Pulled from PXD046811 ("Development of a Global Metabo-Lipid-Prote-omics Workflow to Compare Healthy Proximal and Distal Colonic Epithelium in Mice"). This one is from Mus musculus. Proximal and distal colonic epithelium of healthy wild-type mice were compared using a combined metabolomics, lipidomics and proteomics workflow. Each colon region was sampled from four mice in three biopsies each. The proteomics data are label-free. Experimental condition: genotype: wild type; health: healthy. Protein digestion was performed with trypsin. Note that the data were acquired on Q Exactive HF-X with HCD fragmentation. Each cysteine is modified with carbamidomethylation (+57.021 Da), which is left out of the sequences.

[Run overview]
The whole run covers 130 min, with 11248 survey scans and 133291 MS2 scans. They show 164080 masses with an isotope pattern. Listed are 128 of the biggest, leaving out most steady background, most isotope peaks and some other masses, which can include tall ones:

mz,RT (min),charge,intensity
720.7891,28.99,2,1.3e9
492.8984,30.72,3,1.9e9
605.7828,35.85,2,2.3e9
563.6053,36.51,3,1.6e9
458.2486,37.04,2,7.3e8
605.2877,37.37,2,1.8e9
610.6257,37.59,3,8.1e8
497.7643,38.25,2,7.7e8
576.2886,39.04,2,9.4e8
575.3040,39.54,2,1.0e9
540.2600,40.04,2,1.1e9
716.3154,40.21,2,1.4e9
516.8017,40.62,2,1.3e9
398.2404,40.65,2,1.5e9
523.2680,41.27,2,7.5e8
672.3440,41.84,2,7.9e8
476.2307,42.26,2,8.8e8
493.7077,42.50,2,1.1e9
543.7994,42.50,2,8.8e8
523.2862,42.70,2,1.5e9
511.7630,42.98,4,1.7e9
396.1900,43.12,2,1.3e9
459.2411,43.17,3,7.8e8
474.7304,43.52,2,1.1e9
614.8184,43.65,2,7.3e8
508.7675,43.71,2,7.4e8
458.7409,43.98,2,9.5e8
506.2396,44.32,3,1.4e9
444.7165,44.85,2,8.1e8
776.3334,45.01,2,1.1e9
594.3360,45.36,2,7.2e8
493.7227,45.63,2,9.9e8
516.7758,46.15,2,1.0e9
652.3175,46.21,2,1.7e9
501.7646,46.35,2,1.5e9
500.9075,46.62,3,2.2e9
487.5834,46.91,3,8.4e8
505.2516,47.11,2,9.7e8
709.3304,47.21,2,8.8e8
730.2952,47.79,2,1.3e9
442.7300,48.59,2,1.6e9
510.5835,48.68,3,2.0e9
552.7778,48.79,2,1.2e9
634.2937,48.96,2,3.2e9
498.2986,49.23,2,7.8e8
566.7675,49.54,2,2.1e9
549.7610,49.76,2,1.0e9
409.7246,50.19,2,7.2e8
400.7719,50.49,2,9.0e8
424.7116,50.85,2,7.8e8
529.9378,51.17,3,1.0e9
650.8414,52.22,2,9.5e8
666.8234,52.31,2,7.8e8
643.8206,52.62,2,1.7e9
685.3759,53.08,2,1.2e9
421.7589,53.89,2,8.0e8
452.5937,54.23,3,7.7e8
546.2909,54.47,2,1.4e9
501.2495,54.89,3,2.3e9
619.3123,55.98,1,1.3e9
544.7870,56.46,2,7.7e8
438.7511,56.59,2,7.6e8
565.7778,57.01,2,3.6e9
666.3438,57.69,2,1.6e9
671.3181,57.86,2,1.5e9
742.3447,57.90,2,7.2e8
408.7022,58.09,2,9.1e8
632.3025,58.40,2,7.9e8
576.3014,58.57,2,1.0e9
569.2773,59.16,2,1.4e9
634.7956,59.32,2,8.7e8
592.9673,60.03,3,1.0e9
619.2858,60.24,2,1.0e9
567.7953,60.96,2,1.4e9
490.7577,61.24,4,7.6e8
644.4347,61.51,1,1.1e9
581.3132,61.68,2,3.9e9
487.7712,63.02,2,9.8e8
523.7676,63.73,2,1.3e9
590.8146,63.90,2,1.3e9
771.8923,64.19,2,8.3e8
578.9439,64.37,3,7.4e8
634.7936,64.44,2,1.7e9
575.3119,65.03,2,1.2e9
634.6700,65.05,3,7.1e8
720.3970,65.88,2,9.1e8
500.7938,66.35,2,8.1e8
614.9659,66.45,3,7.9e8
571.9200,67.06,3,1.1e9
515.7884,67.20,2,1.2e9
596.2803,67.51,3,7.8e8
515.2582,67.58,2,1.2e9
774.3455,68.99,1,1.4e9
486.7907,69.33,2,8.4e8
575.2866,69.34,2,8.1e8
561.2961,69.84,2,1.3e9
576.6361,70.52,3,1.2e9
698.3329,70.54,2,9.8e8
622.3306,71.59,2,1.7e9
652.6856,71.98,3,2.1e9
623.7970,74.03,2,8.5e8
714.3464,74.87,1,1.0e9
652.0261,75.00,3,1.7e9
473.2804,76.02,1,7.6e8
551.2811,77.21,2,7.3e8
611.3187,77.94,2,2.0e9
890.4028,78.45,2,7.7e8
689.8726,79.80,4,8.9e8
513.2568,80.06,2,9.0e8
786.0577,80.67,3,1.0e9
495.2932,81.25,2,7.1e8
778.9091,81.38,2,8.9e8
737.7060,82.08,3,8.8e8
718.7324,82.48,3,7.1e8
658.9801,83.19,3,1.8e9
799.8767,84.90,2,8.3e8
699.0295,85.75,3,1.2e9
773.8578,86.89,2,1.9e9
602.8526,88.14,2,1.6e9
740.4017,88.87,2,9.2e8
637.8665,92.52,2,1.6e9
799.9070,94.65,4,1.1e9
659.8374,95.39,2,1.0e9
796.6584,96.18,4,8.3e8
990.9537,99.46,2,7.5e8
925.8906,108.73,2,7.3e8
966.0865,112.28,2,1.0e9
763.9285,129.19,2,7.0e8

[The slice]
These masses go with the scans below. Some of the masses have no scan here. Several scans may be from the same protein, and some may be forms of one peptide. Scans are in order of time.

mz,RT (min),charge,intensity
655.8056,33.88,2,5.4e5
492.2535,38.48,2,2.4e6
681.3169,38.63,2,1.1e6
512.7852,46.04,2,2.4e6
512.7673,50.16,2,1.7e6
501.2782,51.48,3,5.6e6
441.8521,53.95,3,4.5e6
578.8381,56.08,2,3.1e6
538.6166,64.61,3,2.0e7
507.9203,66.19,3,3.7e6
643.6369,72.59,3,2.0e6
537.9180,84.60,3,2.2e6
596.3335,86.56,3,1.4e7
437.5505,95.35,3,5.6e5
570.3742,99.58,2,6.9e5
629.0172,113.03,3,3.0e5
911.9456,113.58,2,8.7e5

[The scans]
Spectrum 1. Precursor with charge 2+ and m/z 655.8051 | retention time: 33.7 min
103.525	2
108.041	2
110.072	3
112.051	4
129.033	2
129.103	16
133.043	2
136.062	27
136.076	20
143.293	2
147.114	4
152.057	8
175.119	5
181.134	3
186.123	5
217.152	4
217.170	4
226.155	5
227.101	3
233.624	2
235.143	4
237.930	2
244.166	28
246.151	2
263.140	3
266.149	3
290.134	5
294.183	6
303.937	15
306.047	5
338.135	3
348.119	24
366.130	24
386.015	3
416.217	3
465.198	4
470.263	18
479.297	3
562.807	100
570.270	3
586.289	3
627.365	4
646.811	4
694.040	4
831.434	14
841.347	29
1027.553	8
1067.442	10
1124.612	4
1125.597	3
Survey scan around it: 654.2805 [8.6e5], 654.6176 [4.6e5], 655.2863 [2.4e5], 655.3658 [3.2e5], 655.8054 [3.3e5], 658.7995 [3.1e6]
Peak identities: y1 +K 147.114; y2 +P 244.166; y4 +PE 470.263; b6 841.347; b8 +PE 1067.442; y1-H2O 129.103; y2-H2O 226.155; precursor-H2O++ 646.811; imm Y 136.076
Putative peptide: YNERYDPEPK [90%]
Source protein: Clathrin interactor 1 (Clint1, Q99KN9)
Likely also present: GKPPVPNSTVSAR/2 at m/z 655.36, with y1 175.119; b2 186.123; b5 479.297; y8 831.434; y10 1027.553; y11 1124.612

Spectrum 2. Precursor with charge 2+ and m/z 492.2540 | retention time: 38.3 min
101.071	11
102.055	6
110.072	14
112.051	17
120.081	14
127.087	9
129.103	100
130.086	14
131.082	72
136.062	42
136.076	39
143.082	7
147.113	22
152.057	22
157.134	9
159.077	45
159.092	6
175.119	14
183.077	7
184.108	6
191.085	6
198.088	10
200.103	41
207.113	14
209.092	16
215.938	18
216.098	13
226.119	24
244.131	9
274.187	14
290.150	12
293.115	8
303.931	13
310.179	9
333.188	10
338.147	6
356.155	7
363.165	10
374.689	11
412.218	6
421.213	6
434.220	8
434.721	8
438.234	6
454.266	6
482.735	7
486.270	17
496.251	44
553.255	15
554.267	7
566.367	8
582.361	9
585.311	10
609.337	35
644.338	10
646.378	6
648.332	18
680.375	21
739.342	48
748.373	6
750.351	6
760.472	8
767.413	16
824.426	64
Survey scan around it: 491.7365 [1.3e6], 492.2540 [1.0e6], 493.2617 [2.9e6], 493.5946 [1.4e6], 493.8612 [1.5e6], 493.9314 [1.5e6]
Peak identities: y1 +R 175.119; y3 +AS 333.188; y4 +Y 496.251; y5 +L 609.337; y6 +A 680.375; y7 +S 767.413; y8 +G 824.426; b2 +SA 159.077; b3 +G 216.098; b3-H2O 198.088; b5-H2O 356.155; a2 131.082; imm Y 136.076
Putative peptide: SAGSALYASR at M+1 [90%]
Source protein: Mannose-1-phosphate guanylyltransferase regulatory subunit alpha (Gmppa, Q922H4)

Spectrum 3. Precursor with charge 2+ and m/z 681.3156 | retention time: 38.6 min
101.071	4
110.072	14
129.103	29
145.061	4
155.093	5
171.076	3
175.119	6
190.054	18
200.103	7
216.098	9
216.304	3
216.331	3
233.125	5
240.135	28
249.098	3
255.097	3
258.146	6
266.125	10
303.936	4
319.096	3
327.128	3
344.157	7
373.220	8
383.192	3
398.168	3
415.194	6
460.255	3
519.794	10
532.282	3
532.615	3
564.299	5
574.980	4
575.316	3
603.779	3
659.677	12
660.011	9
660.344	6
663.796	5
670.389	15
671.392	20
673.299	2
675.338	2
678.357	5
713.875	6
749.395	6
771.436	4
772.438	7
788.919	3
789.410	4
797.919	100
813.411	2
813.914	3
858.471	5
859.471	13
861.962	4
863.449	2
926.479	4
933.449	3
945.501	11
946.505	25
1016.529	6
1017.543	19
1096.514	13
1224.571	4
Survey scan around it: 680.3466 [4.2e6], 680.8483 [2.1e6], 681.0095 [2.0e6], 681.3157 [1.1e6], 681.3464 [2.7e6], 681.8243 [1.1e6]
Peak identities: y1 +R 175.119; y7 933.449; y8 +Y 1096.514; y9 +Q 1224.571; b2 +HQ 266.125; y9-H2O++ 603.779; b2-NH3 249.098; imm Q 101.071; imm H 110.072
Putative peptide: HQYQEEMIQR [90%]
Source protein: OTU domain-containing protein 7B (Otud7b, B2RUR8)
Likely also present: SGAQASSTPLSPTR/2 at m/z 680.35, with b2 145.061; b3 216.098; b4 344.157; y3 373.220; b5 415.194; y4 460.255; y6 670.389; y7 771.436; y8 858.471; y9 945.501

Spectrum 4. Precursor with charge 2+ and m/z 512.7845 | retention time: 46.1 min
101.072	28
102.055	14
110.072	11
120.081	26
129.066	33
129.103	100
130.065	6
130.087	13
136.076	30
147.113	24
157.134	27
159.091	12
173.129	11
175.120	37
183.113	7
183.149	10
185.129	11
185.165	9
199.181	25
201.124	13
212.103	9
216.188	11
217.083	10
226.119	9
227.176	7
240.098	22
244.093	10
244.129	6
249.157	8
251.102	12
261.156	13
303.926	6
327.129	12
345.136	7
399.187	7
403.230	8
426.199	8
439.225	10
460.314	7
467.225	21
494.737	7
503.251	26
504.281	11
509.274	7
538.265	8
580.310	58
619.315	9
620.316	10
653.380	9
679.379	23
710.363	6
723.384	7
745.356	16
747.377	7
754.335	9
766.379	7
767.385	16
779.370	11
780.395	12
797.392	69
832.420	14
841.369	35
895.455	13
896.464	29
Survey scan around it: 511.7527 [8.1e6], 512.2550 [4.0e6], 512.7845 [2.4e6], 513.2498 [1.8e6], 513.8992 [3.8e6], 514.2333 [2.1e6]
Peak identities: y1 +R 175.120; y5 710.363; y6 +S 797.392; y7 +V 896.464; imm Q 101.072; imm Y 136.076
Putative peptide: KVSYMQLR [99%]
Source protein: Desmoplakin (Dsp, E9Q557)
Likely also present: GADTVIYER/2 at m/z 512.26, with b2 129.066; b3 244.093; y3 467.225; y4 580.310; y5 679.379; y7 895.455

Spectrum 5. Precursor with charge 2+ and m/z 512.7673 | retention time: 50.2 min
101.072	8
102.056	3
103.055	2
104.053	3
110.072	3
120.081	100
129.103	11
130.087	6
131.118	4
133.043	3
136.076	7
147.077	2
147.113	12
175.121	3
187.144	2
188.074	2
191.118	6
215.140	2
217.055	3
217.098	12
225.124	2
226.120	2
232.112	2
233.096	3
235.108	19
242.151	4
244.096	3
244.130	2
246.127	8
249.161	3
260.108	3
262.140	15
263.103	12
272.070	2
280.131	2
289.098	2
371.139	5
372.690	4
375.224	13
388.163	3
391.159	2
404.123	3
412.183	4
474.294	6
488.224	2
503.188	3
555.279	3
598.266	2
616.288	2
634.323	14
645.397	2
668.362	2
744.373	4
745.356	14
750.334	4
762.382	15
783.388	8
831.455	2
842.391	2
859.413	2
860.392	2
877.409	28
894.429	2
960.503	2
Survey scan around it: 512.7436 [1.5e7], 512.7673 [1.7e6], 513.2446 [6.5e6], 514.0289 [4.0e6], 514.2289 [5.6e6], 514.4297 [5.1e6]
Peak identities: y1 +K 147.113; y5 555.279; y6 +I 668.362; y7 +D 783.388; b2 +LQ 242.151; y1-H2O 129.103; y1-NH3 130.087; y8-NH3 894.429; b2-NH3 225.124; imm Q 101.072; imm Y 136.076
Putative peptide: LQDISSYAK [90%]
Source protein: Desmoplakin (Dsp, E9Q557)
Likely also present: FDQCVLDK/2 at m/z 512.74, with y2 262.140; b2 263.103; y3 375.224; b3 391.159; y4 474.294; y5 634.323; y6 762.382; y7 877.409

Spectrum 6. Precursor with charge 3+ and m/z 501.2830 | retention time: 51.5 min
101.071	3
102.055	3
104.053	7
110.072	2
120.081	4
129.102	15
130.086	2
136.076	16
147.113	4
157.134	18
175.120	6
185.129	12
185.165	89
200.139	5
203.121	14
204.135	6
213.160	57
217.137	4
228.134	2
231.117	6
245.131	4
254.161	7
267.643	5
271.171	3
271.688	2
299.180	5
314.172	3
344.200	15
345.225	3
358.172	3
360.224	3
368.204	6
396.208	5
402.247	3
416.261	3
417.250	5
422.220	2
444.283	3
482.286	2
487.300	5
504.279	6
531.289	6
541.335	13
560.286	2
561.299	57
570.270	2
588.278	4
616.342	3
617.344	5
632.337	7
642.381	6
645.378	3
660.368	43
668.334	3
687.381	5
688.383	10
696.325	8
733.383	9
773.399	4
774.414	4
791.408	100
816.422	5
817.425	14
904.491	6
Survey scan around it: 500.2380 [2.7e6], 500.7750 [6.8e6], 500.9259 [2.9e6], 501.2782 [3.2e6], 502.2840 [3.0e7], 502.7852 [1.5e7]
Peak identities: y1 +R 175.120; y3 +NL 402.247; y4 +E 531.289; y5 +T 632.337; y6 +T 733.383; y7-H2O++ 422.220; imm Q 101.071; imm E 102.055
Putative peptide: LKNTLAQTTENLR [90%]
Source protein: Desmoplakin (Dsp, E9Q557)
Likely also present: ALEAEAAGLR/2 at m/z 500.78, with b2 185.129; b3 314.172; y3 345.225; y4 416.261; y5 487.300; y6 616.342; y7 687.381; y8 816.422

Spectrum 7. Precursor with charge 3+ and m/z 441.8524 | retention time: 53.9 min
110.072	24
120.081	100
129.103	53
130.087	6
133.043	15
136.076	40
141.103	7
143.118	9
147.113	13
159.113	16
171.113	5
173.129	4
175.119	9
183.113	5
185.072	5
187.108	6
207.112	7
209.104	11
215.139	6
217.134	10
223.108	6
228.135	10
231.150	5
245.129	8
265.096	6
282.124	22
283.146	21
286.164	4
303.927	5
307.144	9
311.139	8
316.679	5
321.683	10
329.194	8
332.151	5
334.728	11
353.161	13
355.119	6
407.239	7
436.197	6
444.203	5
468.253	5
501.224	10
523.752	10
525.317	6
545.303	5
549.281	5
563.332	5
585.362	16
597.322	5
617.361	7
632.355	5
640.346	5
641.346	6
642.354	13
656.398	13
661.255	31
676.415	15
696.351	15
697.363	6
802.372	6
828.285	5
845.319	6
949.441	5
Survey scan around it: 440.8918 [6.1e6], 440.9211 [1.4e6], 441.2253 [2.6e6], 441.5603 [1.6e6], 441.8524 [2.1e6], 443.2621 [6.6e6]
Peak identities: no ion series assigned
Putative peptide: unknown

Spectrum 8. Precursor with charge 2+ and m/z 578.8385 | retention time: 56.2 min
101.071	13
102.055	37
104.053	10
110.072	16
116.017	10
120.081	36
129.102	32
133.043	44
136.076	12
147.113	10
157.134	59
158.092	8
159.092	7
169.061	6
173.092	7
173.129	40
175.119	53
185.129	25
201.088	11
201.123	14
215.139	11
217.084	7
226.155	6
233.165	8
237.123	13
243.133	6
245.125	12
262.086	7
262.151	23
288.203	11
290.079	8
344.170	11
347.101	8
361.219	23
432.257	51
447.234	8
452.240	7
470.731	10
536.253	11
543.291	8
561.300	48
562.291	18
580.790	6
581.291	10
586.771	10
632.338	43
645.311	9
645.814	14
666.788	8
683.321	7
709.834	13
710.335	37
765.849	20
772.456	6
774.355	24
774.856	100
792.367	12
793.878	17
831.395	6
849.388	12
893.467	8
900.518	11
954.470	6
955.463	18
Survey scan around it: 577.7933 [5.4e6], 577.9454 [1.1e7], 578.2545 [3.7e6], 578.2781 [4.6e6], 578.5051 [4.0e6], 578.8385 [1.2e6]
Peak identities: y1 +R 175.119; y2 +L 288.203; y6 772.456; y7 +Q 900.518; y1-NH3 158.092; imm Q 101.071; imm E 102.055
Putative peptide: KQQLEIELR [90%]
Source protein: Desmoplakin (Dsp, E9Q557)
Likely also present: PKHEFSVDMTCEGCAEAVSR/4 at m/z 578.25, with b2 226.155; y2 262.151; y3 361.219; y4 432.257; y5 561.300; y6 632.338; y7 792.367; y8 849.388

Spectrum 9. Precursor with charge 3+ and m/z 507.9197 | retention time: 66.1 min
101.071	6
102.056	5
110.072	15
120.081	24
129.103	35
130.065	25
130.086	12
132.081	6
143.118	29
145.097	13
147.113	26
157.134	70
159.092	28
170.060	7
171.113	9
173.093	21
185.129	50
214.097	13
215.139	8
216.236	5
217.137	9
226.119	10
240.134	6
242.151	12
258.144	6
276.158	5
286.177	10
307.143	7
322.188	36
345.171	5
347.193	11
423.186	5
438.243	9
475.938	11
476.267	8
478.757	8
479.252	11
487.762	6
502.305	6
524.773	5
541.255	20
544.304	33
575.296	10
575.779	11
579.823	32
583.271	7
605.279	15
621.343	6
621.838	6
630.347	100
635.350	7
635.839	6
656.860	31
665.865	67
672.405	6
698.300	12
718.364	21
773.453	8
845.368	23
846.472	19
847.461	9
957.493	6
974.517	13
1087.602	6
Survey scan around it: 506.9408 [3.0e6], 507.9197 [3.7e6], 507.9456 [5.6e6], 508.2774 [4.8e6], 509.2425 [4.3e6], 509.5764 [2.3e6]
Peak identities: y1 +K 147.113; y2 +C 307.143; y4 +PH 541.255; y9++ 524.773; y10++ +T 575.296; y1-H2O 129.103; y1-NH3 130.086; a2 345.171; imm H 110.072; imm W 159.092
Putative peptide: WWTSGILHPHCK [90%]
Source protein: a variant or close relative of Acyl-CoA dehydrogenase family member 10 (Acad10, Q8K370)

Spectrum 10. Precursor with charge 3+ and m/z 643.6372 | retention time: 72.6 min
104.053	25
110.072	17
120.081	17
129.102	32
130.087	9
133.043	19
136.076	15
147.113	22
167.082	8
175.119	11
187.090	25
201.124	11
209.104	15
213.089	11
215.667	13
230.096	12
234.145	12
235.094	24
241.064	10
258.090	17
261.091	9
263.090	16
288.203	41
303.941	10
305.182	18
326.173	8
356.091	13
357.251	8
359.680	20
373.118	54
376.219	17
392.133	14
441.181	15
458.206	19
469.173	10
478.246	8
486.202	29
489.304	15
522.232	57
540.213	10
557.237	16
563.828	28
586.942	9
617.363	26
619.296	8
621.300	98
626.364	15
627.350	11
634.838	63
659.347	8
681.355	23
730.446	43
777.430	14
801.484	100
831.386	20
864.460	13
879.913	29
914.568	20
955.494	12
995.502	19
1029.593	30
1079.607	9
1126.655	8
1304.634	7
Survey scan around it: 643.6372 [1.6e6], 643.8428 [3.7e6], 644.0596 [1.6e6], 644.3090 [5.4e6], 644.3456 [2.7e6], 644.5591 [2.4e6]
Peak identities: y1 +K 147.113; y3 +PI 357.251; y7 777.430; y8 +S 864.460; y9 +M 995.502; b2 +MM 263.090; b3 +E 392.133; y1-H2O 129.102; y1-NH3 130.087; a2 235.094; imm M 104.053; imm H 110.072
Putative peptide: MMELSNEVMSPHGEPIK [90%]
Source protein: Guanylate cyclase soluble subunit alpha-1 (Gucy1a1, Q9ERL9)
Likely also present: CPDIAIQLAGTK/2 at m/z 643.84, with b2 258.090; y3 305.182; b3 373.118; y4 376.219; b4 486.202; y5 489.304; b5 557.237; y6 617.363; y7 730.446; y8 801.484; y9 914.568; y10 1029.593; y11 1126.655

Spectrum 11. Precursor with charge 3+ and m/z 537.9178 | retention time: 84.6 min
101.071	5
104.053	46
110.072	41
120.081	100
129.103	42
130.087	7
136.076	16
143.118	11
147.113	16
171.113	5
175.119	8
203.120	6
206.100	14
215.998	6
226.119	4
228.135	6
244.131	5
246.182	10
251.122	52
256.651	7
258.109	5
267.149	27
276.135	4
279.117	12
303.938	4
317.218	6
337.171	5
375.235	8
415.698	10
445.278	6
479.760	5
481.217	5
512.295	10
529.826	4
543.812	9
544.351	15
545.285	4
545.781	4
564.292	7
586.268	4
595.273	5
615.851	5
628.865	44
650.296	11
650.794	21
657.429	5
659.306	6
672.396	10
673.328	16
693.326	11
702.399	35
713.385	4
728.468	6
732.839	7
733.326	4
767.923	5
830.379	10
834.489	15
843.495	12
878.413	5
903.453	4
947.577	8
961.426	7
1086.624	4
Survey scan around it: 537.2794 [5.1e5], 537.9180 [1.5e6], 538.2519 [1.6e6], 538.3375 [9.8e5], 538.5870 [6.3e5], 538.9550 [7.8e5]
Peak identities: y1 +R 175.119; y4 +FQN 564.292; y5 +E 693.326; y6 +H 830.379; y6++ 415.698; y7 +M 961.426; y7++ 481.217; y9++ +EV 595.273; y10++ +Q 659.306; y11++ +F 732.839; y9-H2O++ 586.268; y10-H2O++ 650.296; y10-NH3++ 650.794; a2 267.149; imm Q 101.071; imm M 104.053; imm H 110.072; imm F 120.081
Putative peptide: FFQEVMHEFQNR [99%]
Source protein: GTPase IMAP family member 4 (Gimap4, Q99JY3)

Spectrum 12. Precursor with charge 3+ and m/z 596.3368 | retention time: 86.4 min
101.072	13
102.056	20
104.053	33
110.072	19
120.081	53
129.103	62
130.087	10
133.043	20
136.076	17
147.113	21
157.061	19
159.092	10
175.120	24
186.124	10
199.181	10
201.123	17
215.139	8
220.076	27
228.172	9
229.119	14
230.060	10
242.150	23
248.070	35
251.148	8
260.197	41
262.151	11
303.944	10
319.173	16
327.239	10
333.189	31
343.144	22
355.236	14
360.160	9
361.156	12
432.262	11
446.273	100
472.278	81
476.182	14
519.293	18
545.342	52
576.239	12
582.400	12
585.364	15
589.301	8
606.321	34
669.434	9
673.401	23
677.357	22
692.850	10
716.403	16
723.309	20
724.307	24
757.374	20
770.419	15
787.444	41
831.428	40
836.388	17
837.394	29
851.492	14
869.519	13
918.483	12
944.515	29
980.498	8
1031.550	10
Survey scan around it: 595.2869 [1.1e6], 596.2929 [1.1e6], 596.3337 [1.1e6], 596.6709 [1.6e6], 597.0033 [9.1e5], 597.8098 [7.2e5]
Peak identities: y1 +R 175.120; y2 +S 262.151; y3 +A 333.189; y4 +L 446.273; y5 +V 545.342; y6 +Q 673.401; y7 +N 787.444; y8 +M 918.483; b2 +VK 228.172; b6 582.400; b9 +DAT 869.519; y7-NH3 770.419; imm Q 101.072; imm M 104.053
Putative peptide: VKLAAVDATMNQVLASR [99%]
Source protein: a variant or close relative of Protein disulfide-isomerase A6 (Pdia6, Q922R8)
Likely also present: AGLILFGNDDR/2 at m/z 595.81, with b3 242.150; b4 355.236; y5 576.239; y6 723.309; y7 836.388

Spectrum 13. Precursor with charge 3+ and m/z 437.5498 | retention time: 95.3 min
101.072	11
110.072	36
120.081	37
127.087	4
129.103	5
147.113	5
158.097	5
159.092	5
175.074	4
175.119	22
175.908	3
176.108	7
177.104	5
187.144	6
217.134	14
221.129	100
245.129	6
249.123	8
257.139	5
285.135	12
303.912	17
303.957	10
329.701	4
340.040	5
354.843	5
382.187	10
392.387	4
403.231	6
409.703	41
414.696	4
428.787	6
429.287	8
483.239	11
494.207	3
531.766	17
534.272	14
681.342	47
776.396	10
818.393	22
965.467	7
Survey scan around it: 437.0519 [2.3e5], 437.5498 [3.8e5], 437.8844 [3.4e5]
Peak identities: y1 +R 175.119; y3 +LD 403.231; y4 +M 534.272; y5 +F 681.342; y6 +H 818.393; y6++ 409.703; y7 +F 965.467; y7++ 483.239; y8++ +P 531.766; y8+++ 354.843; b2 +TF 249.123; a2 221.129; int. FP-CO 217.134; int. FP 245.129; int. FH-CO 257.139; int. FH 285.135; int. PFH 382.187; imm H 110.072; imm F 120.081
Putative peptide: TFPFHFMLDR [99%]
Source protein: Guanylate cyclase soluble subunit alpha-1 (Gucy1a1, Q9ERL9)

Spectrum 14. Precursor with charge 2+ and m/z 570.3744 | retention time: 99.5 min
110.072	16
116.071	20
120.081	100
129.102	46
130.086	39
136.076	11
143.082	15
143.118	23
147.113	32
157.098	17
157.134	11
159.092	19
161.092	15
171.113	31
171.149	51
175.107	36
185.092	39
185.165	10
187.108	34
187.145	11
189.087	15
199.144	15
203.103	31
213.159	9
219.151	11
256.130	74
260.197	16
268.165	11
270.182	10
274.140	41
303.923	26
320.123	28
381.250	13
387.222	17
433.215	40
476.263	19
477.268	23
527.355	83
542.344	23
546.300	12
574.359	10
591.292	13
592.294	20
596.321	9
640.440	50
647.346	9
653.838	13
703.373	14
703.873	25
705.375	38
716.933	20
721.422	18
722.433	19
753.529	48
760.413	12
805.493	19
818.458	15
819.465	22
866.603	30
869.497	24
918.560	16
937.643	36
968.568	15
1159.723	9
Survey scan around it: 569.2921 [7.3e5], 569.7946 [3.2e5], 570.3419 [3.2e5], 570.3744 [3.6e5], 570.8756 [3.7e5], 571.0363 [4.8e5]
Peak identities: y1 +K 147.113; y2 +I 260.197; y5 +PGI 527.355; y6 +L 640.440; y7 +L 753.529; y8 +L 866.603; y9 +A 937.643; b2 +TT 203.103; b3 +A 274.140; b4 +L 387.222; y1-H2O 129.102; y1-NH3 130.086; b2-H2O 185.092; b3-H2O 256.130; a2 175.107; int. LPG 268.165; int. LLPG 381.250
Putative peptide: TTALLLPGIIK [99%]
Source protein: Guanylate cyclase soluble subunit alpha-1 (Gucy1a1, Q9ERL9)

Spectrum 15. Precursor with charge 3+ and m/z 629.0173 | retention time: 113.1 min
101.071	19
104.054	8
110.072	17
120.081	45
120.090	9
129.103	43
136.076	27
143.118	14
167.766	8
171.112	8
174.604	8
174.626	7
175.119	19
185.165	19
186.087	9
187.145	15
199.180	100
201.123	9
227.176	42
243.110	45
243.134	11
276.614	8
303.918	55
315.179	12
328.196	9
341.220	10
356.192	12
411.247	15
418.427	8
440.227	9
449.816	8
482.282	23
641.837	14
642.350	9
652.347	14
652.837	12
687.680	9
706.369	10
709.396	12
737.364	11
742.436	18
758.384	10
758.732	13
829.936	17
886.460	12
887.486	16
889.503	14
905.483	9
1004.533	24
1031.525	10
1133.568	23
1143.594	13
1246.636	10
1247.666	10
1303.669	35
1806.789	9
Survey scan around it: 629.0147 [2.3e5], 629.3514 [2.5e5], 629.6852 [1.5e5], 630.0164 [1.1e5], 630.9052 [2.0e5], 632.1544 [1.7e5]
Peak identities: y1 +R 175.119; y3 +HV 411.247; y4 +A 482.282; y5++ +F 315.179; y6 +I 742.436; y7 +F 889.503; y8 +D 1004.533; y9 +E 1133.568; y10 +L 1246.636; y11 +G 1303.669; y11++ 652.347; y15++ 829.936; b2 +LL 227.176; b4 +GG 341.220; b11 1143.594; a2 199.180; int. LG-CO 143.118; int. LG 171.112; int. GQ 186.087; int. GGQ 243.110; int. LE 243.134; int. LGGQ 356.192; imm Q 101.071; imm H 110.072; imm F 120.081
Putative peptide: LLGGQIGLEDFIFAHVR [99%]
Source protein: PDZ domain-containing protein GIPC3 (Gipc3, Q8R5M0)

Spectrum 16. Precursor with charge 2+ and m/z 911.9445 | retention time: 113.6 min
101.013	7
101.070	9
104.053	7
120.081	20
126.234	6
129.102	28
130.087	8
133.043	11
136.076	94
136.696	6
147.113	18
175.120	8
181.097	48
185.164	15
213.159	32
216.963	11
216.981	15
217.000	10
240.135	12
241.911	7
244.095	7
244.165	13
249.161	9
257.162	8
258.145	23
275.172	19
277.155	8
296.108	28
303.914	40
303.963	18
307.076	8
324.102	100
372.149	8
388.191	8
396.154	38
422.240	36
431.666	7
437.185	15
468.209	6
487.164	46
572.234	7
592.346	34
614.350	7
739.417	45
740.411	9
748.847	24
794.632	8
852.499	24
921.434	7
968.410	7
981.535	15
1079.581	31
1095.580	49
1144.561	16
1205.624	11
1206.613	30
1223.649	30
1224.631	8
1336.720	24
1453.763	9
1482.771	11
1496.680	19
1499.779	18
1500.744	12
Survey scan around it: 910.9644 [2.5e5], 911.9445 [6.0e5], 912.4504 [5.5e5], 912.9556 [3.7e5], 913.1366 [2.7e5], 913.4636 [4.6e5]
Peak identities: y1 +K 147.113; y2 +Q 275.172; y3 +F 422.240; y5 +GL 592.346; y6 +F 739.417; y7 +I 852.499; y8 +E 981.535; y9 +N 1095.580; y10 +Q 1223.649; y11 +L 1336.720; y12 +Y 1499.779; b2 +YC 324.102; b3 +Y 487.164; y1-H2O 129.102; y1-NH3 130.087; y2-H2O 257.162; y2-NH3 258.145; y10-H2O 1205.624; y10-NH3 1206.613; y12-NH3 1482.771; a2 296.108; int. NE 244.095; int. YL-CO 249.161; int. YL 277.155; int. QNE 372.149; int. CYL 437.185; imm Q 101.070; imm F 120.081; imm C(cam) 133.043; imm Y 136.076
Putative peptide: YCYLQNEIFGLFQK [99%]
Source protein: Desmoplakin (Dsp, E9Q557)

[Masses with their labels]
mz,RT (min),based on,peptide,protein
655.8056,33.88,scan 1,YNERYDPEPK,Clint1
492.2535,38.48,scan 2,SAGSALYASR at M+1,Gmppa
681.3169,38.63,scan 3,HQYQEEMIQR,Otud7b
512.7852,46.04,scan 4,KVSYMQLR,Dsp
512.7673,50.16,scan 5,LQDISSYAK,Dsp
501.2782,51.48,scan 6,LKNTLAQTTENLR,Dsp
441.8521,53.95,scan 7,unlabelled,-
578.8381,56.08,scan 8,KQQLEIELR,Dsp
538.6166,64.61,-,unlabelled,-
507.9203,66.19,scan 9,WWTSGILHPHCK,a variant or close relative of Acad10
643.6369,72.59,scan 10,MMELSNEVMSPHGEPIK,Gucy1a1
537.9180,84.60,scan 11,FFQEVMHEFQNR,Gimap4
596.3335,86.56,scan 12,VKLAAVDATMNQVLASR,a variant or close relative of Pdia6
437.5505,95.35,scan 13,TFPFHFMLDR,Gucy1a1
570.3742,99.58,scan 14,TTALLLPGIIK,Gucy1a1
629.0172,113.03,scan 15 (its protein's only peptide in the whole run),LLGGQIGLEDFIFAHVR,Gipc3 (rests on one peptide)
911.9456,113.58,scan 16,YCYLQNEIFGLFQK,Dsp

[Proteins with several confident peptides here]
- Scans 4, 5, 6, 8 and 16: 5 peptides of Desmoplakin (Dsp, E9Q557). These scans cover residues 751-764, 1424-1436, 1456-1464, 2192-2199 and 2776-2784 of its 2883 residues.
- Scans 10, 13 and 14: 3 peptides of Guanylate cyclase soluble subunit alpha-1 (Gucy1a1, Q9ERL9). These scans cover residues 210-220, 285-294 and 556-572 of its 691 residues.